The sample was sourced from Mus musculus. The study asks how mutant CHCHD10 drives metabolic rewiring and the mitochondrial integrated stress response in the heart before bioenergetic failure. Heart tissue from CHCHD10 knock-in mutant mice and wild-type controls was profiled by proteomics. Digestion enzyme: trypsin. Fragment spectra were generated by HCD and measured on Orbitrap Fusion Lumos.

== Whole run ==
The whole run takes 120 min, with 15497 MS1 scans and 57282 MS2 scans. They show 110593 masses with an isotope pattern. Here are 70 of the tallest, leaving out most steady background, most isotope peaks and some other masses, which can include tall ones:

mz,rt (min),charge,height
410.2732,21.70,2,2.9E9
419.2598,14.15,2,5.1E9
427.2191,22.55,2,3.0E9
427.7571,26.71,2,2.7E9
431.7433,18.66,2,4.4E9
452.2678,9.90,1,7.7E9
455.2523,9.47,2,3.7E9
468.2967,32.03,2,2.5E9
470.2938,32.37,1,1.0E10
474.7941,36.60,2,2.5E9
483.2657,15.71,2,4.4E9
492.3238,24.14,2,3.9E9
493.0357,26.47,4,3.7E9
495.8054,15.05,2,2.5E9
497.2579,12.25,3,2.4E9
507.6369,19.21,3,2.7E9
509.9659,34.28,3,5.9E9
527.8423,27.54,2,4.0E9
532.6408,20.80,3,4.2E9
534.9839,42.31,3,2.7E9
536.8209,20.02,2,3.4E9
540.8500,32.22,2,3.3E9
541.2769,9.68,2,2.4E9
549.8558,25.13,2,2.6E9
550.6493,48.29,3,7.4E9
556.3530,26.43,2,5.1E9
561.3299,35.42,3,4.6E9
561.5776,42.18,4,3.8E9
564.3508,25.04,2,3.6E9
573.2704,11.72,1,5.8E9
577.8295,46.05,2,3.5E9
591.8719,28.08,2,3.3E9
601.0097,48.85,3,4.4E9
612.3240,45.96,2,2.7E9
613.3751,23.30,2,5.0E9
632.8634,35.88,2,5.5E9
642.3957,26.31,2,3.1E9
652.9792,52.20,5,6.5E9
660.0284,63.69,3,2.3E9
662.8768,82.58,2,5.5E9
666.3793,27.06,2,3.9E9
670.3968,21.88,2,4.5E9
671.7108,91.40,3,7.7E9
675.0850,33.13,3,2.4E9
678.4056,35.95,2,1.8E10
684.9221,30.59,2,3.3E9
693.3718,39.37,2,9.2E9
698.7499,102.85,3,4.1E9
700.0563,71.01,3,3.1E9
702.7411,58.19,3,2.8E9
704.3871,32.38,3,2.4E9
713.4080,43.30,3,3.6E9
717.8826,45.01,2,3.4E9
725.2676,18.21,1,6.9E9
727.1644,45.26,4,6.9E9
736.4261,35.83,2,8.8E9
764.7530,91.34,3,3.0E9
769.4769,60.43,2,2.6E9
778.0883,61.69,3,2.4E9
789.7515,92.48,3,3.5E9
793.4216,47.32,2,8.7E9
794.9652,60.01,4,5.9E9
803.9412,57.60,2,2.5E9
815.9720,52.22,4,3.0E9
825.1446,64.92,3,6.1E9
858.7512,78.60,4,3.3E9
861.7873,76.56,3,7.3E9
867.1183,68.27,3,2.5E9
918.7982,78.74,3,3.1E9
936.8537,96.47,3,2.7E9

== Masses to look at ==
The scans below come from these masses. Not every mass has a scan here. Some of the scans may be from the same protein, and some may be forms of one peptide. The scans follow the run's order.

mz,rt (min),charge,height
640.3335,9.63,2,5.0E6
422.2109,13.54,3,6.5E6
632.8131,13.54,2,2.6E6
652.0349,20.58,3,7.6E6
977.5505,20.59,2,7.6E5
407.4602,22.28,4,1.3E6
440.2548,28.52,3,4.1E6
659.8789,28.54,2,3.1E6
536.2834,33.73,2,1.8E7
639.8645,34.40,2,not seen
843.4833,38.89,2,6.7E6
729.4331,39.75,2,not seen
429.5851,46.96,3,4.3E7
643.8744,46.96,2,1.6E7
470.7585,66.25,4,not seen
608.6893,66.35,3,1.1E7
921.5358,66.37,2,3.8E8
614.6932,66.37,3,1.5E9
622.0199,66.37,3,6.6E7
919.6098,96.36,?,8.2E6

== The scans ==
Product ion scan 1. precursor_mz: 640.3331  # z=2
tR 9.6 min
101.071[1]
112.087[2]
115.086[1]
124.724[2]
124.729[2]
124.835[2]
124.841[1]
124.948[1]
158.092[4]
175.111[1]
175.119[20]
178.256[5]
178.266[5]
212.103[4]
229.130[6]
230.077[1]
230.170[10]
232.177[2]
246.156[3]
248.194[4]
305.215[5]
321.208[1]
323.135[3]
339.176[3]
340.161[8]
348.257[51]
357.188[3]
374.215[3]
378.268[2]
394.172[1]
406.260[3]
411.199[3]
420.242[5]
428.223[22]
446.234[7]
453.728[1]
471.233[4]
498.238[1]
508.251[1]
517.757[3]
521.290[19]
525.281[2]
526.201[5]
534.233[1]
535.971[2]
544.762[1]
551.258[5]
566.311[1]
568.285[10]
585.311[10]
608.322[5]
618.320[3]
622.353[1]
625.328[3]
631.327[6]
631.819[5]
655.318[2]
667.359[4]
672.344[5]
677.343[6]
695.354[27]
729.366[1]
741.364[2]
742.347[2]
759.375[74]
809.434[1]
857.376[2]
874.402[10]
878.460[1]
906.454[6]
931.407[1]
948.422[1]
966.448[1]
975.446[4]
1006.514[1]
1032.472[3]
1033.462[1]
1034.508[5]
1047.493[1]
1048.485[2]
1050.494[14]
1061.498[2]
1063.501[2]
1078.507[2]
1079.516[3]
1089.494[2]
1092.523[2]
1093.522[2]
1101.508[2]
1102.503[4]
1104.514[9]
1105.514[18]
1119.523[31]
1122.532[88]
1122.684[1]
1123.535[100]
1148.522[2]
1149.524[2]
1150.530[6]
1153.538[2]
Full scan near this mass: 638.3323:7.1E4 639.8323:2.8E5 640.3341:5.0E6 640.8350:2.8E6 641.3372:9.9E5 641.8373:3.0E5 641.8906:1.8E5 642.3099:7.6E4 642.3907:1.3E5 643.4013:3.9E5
Explained peaks: 175.119 = y1, 246.156 = y2, 374.215 = y3, 585.311 = y5, 672.344 = y6, 759.375 = y7, 874.402 = y8, 406.260 = b1, 521.290 = b2, 608.322 = b3, 695.354 = b4, 906.454 = b6, 1034.508 = b7, 158.092 = y1-NH3, 229.130 = y2-NH3, 357.188 = y3-NH3, 471.233 = y4-NH3, 568.285 = y5-NH3, 655.318 = y6-NH3, 741.364 = y7-H2O, 742.347 = y7-NH3, 857.376 = y8-NH3, 677.343 = b4-H2O, 378.268 = a1, 667.359 = a4, 878.460 = a6, 1006.514 = a7, 631.327 = p-H2O 2+, 631.819 = p-NH3 2+, 340.161 = internal PNQ, 411.199 = internal PNQA, 101.071 = imm. Q, 112.087 = imm. R-NH3, 305.215 = cleaved tag
ID: [TMTpro]-TDSSPNQAR, near certain, 99%
Source protein: Polypyrimidine tract-binding protein 1 (Ptbp1, P17225)

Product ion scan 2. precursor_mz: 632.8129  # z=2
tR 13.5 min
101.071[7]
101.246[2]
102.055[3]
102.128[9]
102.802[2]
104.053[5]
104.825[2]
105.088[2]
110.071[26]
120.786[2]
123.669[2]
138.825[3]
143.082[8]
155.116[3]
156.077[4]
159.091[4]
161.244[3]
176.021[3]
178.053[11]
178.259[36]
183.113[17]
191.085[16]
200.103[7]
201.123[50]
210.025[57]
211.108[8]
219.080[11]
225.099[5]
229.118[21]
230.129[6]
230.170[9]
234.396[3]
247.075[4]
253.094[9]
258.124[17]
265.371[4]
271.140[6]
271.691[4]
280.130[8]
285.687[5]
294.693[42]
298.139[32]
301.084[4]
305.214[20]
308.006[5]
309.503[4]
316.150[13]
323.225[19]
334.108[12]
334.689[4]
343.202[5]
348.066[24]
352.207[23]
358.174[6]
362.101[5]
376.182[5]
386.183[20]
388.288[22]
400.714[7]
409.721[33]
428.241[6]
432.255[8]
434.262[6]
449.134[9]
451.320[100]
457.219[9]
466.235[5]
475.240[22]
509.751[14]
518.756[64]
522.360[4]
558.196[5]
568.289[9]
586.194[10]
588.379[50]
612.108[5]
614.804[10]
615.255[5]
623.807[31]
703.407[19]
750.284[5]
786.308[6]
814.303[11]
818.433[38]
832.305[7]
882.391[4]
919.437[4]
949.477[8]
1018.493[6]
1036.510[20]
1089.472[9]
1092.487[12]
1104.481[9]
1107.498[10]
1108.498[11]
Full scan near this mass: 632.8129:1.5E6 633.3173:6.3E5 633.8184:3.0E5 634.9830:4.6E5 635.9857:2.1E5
Explained peaks: 451.320 = y1, 588.379 = y2, 703.407 = y3, 818.433 = y4, 409.721 = y4 2+, 949.477 = y5, 475.240 = y5 2+, 1036.510 = y6, 518.756 = y6 2+, 568.289 = y7 2+, 229.118 = b2, 316.150 = b3, 814.303 = b7, 400.714 = y4-H2O 2+, 466.235 = y5-H2O 2+, 1018.493 = y6-H2O, 509.751 = y6-H2O 2+, 211.108 = b2-H2O, 298.139 = b3-H2O, 102.055 = a1, 201.123 = a2, 786.308 = a7, 623.807 = p-H2O 2+, 191.085 = internal SM-CO, 219.080 = internal SM, 225.099 = internal DH-CO, 247.075 = internal MD, 253.094 = internal DH, 334.108 = internal SMD, 362.101 = internal MDD, 449.134 = internal SMDD, 104.053 = imm. M, 110.071 = imm. H, 305.214 = cleaved tag
ID: EVSMDDHK[TMTpro], near certain, 99%
Source protein: Sodium/potassium-transporting ATPase subunit alpha-1 (Atp1a1, Q8VDN2)

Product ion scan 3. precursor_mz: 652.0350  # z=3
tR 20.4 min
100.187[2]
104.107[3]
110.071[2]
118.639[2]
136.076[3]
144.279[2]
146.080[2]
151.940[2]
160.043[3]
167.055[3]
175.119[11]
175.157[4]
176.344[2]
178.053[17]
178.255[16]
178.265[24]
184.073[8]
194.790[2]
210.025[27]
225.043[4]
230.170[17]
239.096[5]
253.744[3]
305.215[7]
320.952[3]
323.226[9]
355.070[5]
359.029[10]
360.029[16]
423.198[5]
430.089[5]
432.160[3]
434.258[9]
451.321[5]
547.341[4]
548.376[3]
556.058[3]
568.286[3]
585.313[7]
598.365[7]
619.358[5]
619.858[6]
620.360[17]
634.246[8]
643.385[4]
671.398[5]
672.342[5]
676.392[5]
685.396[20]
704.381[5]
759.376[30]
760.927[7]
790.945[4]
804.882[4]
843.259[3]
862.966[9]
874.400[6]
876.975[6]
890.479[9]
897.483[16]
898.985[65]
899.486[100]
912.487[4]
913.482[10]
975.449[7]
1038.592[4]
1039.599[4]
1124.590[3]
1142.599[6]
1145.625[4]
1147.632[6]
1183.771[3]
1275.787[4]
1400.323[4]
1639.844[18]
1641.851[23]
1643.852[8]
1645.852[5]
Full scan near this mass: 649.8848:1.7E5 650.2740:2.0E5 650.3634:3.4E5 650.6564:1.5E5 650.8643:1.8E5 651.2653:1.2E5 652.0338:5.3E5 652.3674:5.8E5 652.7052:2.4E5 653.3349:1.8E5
Compared with scan 1, this peptide measures about 674.43 Da heavier. The peaks in common include that scan's y1, y5, y6, y7 and y8.
Explained peaks: 175.119 = y1, 585.313 = y5, 672.342 = y6, 759.376 = y7, 874.400 = y8, 975.449 = y9, 704.381 = y10 2+, 760.927 = y11 2+, 434.258 = b1, 547.341 = b2, 598.365 = b5 2+, 685.396 = b7 2+, 790.945 = b9 2+, 568.286 = y5-NH3, 676.392 = b7-H2O 2+, 305.215 = cleaved tag
ID: [TMTpro]-ELK[TMTpro]TDSSPNQAR, near certain, 99%
Source protein: Polypyrimidine tract-binding protein 1 (Ptbp1, P17225)

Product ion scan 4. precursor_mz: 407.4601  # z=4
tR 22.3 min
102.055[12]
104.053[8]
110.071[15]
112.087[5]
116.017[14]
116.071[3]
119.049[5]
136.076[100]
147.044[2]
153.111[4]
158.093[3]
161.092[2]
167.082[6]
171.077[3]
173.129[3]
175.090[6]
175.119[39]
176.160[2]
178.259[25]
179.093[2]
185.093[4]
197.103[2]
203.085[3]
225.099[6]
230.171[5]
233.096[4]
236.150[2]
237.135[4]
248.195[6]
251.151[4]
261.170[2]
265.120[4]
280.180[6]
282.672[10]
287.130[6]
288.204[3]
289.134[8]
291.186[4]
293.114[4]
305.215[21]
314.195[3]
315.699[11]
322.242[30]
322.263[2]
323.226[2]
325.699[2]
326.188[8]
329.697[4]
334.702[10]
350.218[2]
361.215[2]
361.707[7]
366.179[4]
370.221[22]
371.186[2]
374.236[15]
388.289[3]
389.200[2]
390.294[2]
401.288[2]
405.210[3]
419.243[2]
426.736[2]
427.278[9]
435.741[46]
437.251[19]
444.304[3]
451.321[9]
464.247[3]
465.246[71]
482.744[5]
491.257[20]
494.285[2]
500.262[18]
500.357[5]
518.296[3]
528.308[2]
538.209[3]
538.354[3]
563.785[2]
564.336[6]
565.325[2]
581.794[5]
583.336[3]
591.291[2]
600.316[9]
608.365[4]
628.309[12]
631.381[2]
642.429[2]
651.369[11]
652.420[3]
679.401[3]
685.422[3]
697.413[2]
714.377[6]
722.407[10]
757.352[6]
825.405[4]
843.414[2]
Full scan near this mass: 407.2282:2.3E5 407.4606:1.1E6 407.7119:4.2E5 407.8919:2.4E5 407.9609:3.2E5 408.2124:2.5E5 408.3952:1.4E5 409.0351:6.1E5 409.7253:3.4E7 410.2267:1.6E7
Explained peaks: 175.119 = y1, 444.304 = y3, 291.186 = y4 2+, 334.702 = y5 2+, 370.221 = y6 2+, 435.741 = y7 2+, 500.262 = y8 2+, 581.794 = y9 2+, 465.246 = b1, 628.309 = b2, 757.352 = b3, 158.093 = y1-NH3, 314.195 = y2-NH3, 427.278 = y3-NH3, 564.336 = y4-NH3, 282.672 = y4-NH3 2+, 651.369 = y5-NH3, 325.699 = y5-H2O 2+, 326.188 = y5-NH3 2+, 722.407 = y6-NH3, 361.215 = y6-H2O 2+, 361.707 = y6-NH3 2+, 426.736 = y7-H2O 2+, 491.257 = y8-H2O 2+, 437.251 = a1, 600.316 = a2, 175.090 = internal MA-CO, 197.103 = internal SH-CO, 203.085 = internal MA, 225.099 = internal SH, 251.151 = internal HL, 265.120 = internal YE-CO, 293.114 = internal YE, 494.285 = internal SHLR, 102.055 = imm. E, 104.053 = imm. M, 110.071 = imm. H, 112.087 = imm. R-NH3, 136.076 = imm. Y, 305.215 = cleaved tag
ID: [TMTpro]-C[Carbamidomethyl]YEMASHLRR, near certain, 99%
Source protein: Profilin-1 (Pfn1, P62962)

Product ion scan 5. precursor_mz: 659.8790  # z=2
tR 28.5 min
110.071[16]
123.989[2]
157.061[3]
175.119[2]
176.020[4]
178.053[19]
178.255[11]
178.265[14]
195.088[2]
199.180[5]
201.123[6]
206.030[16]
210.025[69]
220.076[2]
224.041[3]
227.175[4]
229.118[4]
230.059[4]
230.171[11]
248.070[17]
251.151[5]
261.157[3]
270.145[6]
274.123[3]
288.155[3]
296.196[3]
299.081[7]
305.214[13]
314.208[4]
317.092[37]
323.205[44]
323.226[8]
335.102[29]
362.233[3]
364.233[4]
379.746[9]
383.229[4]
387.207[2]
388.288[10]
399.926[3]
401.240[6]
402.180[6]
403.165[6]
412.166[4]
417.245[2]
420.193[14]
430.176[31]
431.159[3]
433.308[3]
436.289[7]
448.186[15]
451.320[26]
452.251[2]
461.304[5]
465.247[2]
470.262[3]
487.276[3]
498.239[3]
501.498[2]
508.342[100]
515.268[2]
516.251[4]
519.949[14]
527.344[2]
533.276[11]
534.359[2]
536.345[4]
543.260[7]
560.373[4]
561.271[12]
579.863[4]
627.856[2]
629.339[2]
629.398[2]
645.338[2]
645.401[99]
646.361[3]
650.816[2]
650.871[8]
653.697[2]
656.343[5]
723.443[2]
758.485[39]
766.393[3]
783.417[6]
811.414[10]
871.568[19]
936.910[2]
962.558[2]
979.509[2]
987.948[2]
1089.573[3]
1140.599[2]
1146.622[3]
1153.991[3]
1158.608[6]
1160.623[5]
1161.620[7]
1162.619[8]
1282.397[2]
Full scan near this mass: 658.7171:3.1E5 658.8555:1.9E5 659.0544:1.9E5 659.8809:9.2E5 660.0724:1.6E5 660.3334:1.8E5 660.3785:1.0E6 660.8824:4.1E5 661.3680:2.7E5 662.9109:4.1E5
Explained peaks: 451.320 = y1, 508.342 = y2, 645.401 = y3, 758.485 = y4, 379.746 = y4 2+, 871.568 = y5, 436.289 = y5 2+, 536.345 = y7 2+, 579.863 = y8 2+, 248.070 = b2, 335.102 = b3, 448.186 = b4, 561.271 = b5, 811.414 = b7, 433.308 = y1-H2O, 527.344 = y7-H2O 2+, 230.059 = b2-H2O, 317.092 = b3-H2O, 430.176 = b4-H2O, 543.260 = b5-H2O, 656.343 = b6-H2O, 220.076 = a2, 420.193 = a4, 533.276 = a5, 783.417 = a7, 650.871 = p-H2O 2+, 195.088 = internal HG, 199.180 = internal IL-CO, 201.123 = internal SI, 227.175 = internal IL, 251.151 = internal LH, 270.145 = internal SSI-H2O, 288.155 = internal SSI, 296.196 = internal SIL-H2O, 314.208 = internal SIL, 364.233 = internal LLH, 401.240 = internal SSIL, 110.071 = imm. H, 305.214 = cleaved tag
ID: C[Carbamidomethyl]SSILLHGK[TMTpro], near certain, 99%
Source protein: Sodium/potassium-transporting ATPase subunit alpha-1 (Atp1a1, Q8VDN2)

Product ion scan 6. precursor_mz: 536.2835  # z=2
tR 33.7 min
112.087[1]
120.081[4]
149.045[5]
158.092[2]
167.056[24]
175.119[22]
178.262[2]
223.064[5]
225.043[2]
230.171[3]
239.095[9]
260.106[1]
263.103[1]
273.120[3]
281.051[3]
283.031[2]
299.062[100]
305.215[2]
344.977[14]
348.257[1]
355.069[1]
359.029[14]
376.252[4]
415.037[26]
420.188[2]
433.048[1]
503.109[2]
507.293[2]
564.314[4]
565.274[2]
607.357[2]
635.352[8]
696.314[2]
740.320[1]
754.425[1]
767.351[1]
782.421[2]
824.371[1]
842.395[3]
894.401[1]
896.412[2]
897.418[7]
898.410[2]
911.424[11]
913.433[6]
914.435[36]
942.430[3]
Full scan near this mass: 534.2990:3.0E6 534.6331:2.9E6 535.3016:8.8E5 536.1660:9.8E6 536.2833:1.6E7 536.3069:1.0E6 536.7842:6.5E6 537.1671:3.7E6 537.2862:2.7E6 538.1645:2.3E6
Explained peaks: 175.119 = y1, 565.274 = y5, 696.314 = y6, 376.252 = b1, 507.293 = b2, 564.314 = b3, 635.352 = b4, 782.421 = b5, 158.092 = y1-NH3, 273.120 = y2-NH3, 420.188 = y3-NH3, 348.257 = a1, 607.357 = a4, 754.425 = a5, 112.087 = imm. R-NH3, 120.081 = imm. F, 305.215 = cleaved tag
ID: [TMTpro]-AMGAFDR, near certain, 99%
Source protein: Medium-chain specific acyl-CoA dehydrogenase, mitochondrial (Acadm, P45952)

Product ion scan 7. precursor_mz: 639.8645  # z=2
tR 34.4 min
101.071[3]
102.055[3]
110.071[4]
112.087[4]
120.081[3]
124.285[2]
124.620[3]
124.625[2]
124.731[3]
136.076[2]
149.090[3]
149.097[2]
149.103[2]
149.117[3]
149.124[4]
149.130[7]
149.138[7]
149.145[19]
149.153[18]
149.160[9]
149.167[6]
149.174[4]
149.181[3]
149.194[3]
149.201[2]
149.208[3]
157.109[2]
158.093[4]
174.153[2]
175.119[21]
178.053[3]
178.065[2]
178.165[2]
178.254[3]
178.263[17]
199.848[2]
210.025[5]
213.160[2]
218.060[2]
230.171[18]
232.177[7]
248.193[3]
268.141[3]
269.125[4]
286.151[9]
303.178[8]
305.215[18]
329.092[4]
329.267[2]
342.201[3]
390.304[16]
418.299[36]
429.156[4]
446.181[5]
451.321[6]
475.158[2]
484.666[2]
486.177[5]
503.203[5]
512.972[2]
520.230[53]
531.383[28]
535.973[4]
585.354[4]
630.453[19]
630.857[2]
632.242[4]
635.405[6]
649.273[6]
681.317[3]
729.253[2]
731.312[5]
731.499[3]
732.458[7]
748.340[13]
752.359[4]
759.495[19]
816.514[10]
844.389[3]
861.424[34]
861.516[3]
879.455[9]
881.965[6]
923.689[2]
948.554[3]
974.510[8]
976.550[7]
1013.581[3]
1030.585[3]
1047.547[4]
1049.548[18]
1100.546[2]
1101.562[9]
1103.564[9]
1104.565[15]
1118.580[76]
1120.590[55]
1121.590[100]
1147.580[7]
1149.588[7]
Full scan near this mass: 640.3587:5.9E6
Explained peaks: 175.119 = y1, 303.178 = y2, 520.230 = y4, 649.273 = y5, 748.340 = y6, 861.424 = y7, 418.299 = b1, 531.383 = b2, 630.453 = b3, 759.495 = b4, 816.514 = b5, 976.550 = b6, 157.109 = y1-H2O, 158.093 = y1-NH3, 286.151 = y2-NH3, 446.181 = y3-NH3, 503.203 = y4-NH3, 632.242 = y5-NH3, 731.312 = y6-NH3, 390.304 = a1, 731.499 = a4, 948.554 = a6, 630.857 = p-H2O 2+, 342.201 = internal IVE, 475.158 = internal EGC[Carbamidomethyl]Q, 101.071 = imm. Q, 102.055 = imm. E, 112.087 = imm. R-NH3, 305.215 = cleaved tag
ID: [TMTpro]-IIVEGC[Carbamidomethyl]QR, near certain, 99%
Source protein: Sodium/potassium-transporting ATPase subunit alpha-1 (Atp1a1, Q8VDN2) (or a close relative)

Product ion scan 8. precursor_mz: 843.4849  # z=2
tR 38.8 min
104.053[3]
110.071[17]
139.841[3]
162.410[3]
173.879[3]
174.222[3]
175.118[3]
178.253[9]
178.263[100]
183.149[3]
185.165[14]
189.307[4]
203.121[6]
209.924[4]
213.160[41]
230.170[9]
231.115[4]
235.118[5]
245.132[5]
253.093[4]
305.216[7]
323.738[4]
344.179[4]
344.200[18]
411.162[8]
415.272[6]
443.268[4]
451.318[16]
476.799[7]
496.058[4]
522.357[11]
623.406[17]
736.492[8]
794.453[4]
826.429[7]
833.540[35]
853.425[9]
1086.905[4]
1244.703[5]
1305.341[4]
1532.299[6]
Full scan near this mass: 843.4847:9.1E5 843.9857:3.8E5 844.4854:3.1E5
Explained peaks: 451.318 = y1, 522.357 = y2, 623.406 = y3, 736.492 = y4, 833.540 = y5, 213.160 = b2, 344.200 = b3, 443.268 = b4, 853.425 = b8, 476.799 = y6-H2O 2+, 185.165 = a2, 415.272 = a4, 203.121 = internal MV-CO, 231.115 = internal MV, 235.118 = internal HP, 245.132 = internal IM, 253.093 = internal DH, 411.162 = internal TGDH, 104.053 = imm. M, 110.071 = imm. H, 305.216 = cleaved tag
ID: VIMVTGDHPITAK[TMTpro], near certain, 99%
Source protein: Sodium/potassium-transporting ATPase subunit alpha-1 (Atp1a1, Q8VDN2) (or a close relative)

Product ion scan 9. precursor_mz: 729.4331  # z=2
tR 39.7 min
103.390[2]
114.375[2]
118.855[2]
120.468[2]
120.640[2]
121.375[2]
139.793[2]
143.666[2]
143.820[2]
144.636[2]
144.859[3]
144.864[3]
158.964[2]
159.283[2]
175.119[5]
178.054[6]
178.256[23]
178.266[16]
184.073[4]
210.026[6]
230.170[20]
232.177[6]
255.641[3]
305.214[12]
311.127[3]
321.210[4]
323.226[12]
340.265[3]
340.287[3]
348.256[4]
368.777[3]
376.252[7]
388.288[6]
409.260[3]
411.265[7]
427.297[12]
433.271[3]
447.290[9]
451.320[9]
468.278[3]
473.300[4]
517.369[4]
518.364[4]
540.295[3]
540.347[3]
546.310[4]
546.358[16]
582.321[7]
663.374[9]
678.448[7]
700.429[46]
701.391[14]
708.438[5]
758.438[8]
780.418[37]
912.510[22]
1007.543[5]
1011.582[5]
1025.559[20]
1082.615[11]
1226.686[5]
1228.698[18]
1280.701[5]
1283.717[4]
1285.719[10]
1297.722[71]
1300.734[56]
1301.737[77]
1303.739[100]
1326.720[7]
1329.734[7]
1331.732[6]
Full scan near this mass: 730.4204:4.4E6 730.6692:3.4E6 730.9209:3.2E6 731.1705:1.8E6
Explained peaks: 451.320 = y1, 678.448 = y4, 912.510 = y6, 1011.582 = y7, 1082.615 = y8, 376.252 = b1, 447.290 = b2, 546.358 = b3, 780.418 = b5, 1007.543 = b8, 348.256 = a1, 518.364 = a3, 305.214 = cleaved tag
ID: [TMTpro]-AAVPDAVGK[TMTpro], carrying a sodium ion in place of a proton (+21.982 Da) at an undetermined site, very likely, 90%
Source protein: Sodium/potassium-transporting ATPase subunit alpha-1 (Atp1a1, Q8VDN2) (or a close relative)

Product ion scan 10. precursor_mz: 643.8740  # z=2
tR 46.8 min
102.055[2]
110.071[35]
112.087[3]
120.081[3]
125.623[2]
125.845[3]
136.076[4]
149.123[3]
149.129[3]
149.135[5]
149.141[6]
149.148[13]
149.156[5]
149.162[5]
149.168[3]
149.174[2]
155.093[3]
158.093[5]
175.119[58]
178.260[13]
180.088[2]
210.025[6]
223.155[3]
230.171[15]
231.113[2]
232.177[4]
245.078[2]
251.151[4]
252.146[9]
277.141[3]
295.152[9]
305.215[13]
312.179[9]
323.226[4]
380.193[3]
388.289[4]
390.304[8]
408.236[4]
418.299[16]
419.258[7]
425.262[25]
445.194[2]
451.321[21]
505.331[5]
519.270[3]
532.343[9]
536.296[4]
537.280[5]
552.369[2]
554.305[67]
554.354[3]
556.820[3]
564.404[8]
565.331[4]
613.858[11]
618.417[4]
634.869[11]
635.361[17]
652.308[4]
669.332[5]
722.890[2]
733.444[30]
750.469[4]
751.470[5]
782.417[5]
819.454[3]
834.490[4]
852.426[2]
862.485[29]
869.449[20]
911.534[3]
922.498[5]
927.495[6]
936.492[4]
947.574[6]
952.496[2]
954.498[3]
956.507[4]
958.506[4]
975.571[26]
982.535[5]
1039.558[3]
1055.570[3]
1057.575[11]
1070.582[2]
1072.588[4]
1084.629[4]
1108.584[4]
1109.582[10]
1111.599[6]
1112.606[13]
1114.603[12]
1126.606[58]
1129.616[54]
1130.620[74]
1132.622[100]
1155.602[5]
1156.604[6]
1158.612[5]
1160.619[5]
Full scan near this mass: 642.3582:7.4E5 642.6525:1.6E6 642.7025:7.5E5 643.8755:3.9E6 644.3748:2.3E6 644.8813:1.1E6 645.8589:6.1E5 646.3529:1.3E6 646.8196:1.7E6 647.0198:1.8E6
Explained peaks: 175.119 = y1, 312.179 = y2, 425.262 = y3, 554.305 = y4, 669.332 = y5, 782.417 = y6, 869.449 = y7, 418.299 = b1, 505.331 = b2, 618.417 = b3, 733.444 = b4, 862.485 = b5, 975.571 = b6, 556.820 = b7 2+, 158.093 = y1-NH3, 295.152 = y2-NH3, 408.236 = y3-NH3, 536.296 = y4-H2O, 537.280 = y4-NH3, 652.308 = y5-NH3, 852.426 = y7-NH3, 390.304 = a1, 834.490 = a5, 947.574 = a6, 634.869 = p-H2O 2+, 635.361 = p-NH3 2+, 380.193 = internal ELH, 445.194 = internal SLDE, 102.055 = imm. E, 110.071 = imm. H, 112.087 = imm. R-NH3, 305.215 = cleaved tag
ID: [TMTpro]-LSLDELHR, near certain, 99%
Source protein: Sodium/potassium-transporting ATPase subunit alpha-1 (Atp1a1, Q8VDN2)

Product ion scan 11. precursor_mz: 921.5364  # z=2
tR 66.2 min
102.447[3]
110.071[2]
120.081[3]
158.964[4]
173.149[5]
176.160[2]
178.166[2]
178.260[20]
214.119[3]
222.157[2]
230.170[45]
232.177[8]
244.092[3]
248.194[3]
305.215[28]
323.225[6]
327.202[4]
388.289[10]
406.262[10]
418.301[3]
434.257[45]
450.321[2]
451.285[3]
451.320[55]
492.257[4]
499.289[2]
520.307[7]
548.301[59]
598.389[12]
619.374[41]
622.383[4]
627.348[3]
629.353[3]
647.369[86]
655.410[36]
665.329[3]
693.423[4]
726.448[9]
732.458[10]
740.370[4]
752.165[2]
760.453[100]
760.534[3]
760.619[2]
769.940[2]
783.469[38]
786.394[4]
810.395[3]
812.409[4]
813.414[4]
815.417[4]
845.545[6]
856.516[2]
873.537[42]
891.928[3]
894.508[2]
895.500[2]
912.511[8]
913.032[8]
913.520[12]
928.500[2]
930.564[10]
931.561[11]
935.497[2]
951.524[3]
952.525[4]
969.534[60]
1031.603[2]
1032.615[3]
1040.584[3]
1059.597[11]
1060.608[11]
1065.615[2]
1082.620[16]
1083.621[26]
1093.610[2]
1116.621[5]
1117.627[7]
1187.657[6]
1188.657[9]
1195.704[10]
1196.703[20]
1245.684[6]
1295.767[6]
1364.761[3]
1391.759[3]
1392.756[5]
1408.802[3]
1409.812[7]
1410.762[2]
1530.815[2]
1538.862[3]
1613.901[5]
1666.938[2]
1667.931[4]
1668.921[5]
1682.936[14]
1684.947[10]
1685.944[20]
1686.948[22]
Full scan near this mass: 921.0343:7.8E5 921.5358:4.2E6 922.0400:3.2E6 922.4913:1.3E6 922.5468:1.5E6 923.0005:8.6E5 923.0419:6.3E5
Explained peaks: 451.320 = y1, 598.389 = y2, 655.410 = y3, 726.448 = y4, 783.469 = y5, 912.511 = y6, 969.534 = y7, 1082.620 = y8, 1195.704 = y9, 1408.802 = y11, 434.257 = b1, 548.301 = b2, 647.369 = b3, 760.453 = b4, 873.537 = b5, 930.564 = b6, 1059.597 = b7, 1116.621 = b8, 1187.657 = b9, 1391.759 = b11, 894.508 = y6-H2O, 951.524 = y7-H2O, 629.353 = b3-H2O, 856.516 = b5-NH3, 406.262 = a1, 520.307 = a2, 619.374 = a3, 732.458 = a4, 845.545 = a5, 1031.603 = a7, 214.119 = internal NV, 244.092 = internal GEG, 327.202 = internal NVL, 120.081 = imm. F, 305.215 = cleaved tag, 931.561 = b6 iso1, 952.525 = y7-H2O iso1, 1060.608 = b7 iso1, 1117.627 = b8 iso1, 1188.657 = b9 iso1
ID: [TMTpro]-ENVLIGEGAGFK[TMTpro], near certain, 99%
Source protein: Medium-chain specific acyl-CoA dehydrogenase, mitochondrial (Acadm, P45952)

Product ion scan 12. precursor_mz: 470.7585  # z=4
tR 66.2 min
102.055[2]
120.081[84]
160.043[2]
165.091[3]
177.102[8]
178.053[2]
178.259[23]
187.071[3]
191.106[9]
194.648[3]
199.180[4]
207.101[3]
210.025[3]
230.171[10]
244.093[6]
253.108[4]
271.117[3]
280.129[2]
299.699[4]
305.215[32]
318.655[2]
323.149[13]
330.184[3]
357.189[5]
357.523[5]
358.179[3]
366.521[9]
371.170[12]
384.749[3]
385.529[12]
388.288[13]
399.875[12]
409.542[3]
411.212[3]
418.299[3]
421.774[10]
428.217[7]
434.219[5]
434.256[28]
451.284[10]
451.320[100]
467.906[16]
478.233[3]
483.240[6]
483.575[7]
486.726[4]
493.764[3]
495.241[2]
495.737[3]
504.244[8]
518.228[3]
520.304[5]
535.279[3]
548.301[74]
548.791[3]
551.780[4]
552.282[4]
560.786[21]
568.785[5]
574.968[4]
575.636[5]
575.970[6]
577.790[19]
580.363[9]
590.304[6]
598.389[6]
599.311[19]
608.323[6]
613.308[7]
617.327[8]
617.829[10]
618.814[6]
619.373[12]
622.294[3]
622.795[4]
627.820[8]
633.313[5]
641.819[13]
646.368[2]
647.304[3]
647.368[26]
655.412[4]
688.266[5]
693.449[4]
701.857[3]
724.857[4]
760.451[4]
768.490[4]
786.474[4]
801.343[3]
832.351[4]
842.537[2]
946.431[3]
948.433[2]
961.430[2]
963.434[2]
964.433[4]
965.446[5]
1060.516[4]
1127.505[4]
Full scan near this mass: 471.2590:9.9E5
Against scan 11, the neutral mass is about 37.95 Da heavier. Shared peaks include scan 11's b1, b2, b3, b4, y1, y2 and y3.
Explained peaks: 451.320 = y1, 598.389 = y2, 299.699 = y2 2+, 655.412 = y3, 504.244 = y7 2+, 560.786 = y8 2+, 617.327 = y9 2+, 434.256 = b1, 548.301 = b2, 647.368 = b3, 760.451 = b4, 495.241 = y7-H2O 2+, 551.780 = y8-H2O 2+, 608.323 = y9-H2O 2+, 520.304 = a2, 619.373 = a3, 102.055 = imm. E, 120.081 = imm. F, 305.215 = cleaved tag, 552.282 = y8-H2O 2+ iso1, 617.829 = y9 2+ iso1
ID: [TMTpro]-ENVLIGEGAGFK[TMTpro] with a calcium ion in place of two protons (+37.947 Da) (unlocalised), very likely, 90%
Source protein: Medium-chain specific acyl-CoA dehydrogenase, mitochondrial (Acadm, P45952)

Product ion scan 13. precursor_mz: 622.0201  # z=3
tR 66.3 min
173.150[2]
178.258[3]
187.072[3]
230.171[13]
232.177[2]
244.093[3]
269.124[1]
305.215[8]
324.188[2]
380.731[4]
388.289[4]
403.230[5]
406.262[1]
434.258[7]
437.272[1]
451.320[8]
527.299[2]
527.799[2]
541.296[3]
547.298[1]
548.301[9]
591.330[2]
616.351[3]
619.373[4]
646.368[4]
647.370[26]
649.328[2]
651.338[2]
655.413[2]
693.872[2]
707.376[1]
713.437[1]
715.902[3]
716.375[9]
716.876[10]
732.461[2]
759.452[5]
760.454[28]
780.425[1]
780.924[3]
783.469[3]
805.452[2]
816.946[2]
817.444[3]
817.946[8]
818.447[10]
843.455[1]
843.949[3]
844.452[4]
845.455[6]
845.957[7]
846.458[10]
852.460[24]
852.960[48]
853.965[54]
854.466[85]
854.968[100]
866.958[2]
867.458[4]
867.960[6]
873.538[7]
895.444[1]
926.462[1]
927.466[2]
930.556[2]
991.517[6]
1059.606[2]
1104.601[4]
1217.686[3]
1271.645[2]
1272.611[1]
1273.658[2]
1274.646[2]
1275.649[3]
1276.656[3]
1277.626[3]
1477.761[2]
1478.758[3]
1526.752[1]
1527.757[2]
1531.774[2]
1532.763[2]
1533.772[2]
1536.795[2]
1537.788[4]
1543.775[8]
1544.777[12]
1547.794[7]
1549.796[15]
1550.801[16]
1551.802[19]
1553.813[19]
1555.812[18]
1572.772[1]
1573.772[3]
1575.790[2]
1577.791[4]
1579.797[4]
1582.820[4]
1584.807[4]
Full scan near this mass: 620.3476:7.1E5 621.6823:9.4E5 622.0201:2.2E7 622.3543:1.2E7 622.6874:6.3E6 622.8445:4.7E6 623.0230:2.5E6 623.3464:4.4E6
Explained peaks: none
ID: unknown

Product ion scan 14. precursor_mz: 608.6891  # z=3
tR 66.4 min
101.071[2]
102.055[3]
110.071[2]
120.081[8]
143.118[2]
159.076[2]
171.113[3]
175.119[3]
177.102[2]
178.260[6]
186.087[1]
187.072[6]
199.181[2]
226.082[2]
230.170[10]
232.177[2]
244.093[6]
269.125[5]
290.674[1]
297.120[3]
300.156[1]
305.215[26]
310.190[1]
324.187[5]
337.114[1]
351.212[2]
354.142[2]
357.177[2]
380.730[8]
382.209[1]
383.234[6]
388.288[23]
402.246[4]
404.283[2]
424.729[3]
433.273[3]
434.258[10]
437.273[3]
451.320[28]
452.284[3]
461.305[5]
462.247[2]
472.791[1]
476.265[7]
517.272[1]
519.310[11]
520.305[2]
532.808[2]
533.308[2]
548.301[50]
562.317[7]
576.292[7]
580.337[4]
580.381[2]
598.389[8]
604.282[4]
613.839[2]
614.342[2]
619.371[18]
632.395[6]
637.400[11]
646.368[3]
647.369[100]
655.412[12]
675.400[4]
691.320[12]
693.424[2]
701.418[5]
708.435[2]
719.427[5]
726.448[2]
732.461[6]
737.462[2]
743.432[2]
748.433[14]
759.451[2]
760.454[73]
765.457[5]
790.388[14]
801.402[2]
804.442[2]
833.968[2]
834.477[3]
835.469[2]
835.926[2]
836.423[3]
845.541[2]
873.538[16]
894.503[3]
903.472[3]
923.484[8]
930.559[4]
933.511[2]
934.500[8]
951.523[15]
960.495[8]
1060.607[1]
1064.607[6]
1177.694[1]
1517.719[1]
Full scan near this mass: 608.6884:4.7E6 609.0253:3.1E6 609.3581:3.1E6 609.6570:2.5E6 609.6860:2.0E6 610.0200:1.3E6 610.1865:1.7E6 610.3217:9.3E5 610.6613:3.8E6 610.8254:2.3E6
Explained peaks: none
ID: none found

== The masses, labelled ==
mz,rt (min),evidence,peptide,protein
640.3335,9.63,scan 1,[TMTpro]-TDSSPNQAR,Ptbp1
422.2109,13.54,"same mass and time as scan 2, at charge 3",EVSMDDHK[TMTpro],Atp1a1
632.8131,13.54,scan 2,EVSMDDHK[TMTpro],Atp1a1
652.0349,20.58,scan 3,[TMTpro]-ELK[TMTpro]TDSSPNQAR,Ptbp1
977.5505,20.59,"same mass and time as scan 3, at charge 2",[TMTpro]-ELK[TMTpro]TDSSPNQAR,Ptbp1
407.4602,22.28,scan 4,[TMTpro]-C[Carbamidomethyl]YEMASHLRR,Pfn1
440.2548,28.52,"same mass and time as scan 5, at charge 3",C[Carbamidomethyl]SSILLHGK[TMTpro],Atp1a1
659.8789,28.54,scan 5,C[Carbamidomethyl]SSILLHGK[TMTpro],Atp1a1
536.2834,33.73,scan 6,[TMTpro]-AMGAFDR,Acadm
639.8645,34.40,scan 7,[TMTpro]-IIVEGC[Carbamidomethyl]QR,Atp1a1 (or a close relative)
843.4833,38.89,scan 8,VIMVTGDHPITAK[TMTpro],Atp1a1 (or a close relative)
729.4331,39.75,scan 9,[TMTpro]-AAVPDAVGK[TMTpro] with a sodium ion in place of a proton (+21.982 Da) (unlocalised),Atp1a1 (or a close relative)
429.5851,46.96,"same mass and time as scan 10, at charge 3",[TMTpro]-LSLDELHR,Atp1a1
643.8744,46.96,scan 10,[TMTpro]-LSLDELHR,Atp1a1
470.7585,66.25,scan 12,"[TMTpro]-ENVLIGEGAGFK[TMTpro] plus a calcium ion in place of two protons (+37.947 Da), site not determined",Acadm
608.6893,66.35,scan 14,not assigned,-
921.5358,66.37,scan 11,[TMTpro]-ENVLIGEGAGFK[TMTpro],Acadm
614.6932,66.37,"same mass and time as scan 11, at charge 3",[TMTpro]-ENVLIGEGAGFK[TMTpro],Acadm
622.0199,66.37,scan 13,not assigned,-
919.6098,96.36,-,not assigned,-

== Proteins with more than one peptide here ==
- Scans 1 and 3: 2 peptides of Polypyrimidine tract-binding protein 1 (Ptbp1, P17225). These scans cover residues 134-145 of its 555 residues.
- Scans 2, 5, 7, 8, 9 and 10: 6 peptides of Sodium/potassium-transporting ATPase subunit alpha-1 (Atp1a1, Q8VDN2). These scans cover residues 38-53, 518-526, 597-605, 613-625 and 700-707 of its 1023 residues. 3 of the peptides could also come from a close relative.
- Scans 6, 11 and 12: 2 peptides of Medium-chain specific acyl-CoA dehydrogenase, mitochondrial (Acadm, P45952). These scans cover residues 260-271 and 273-279 of its 421 residues.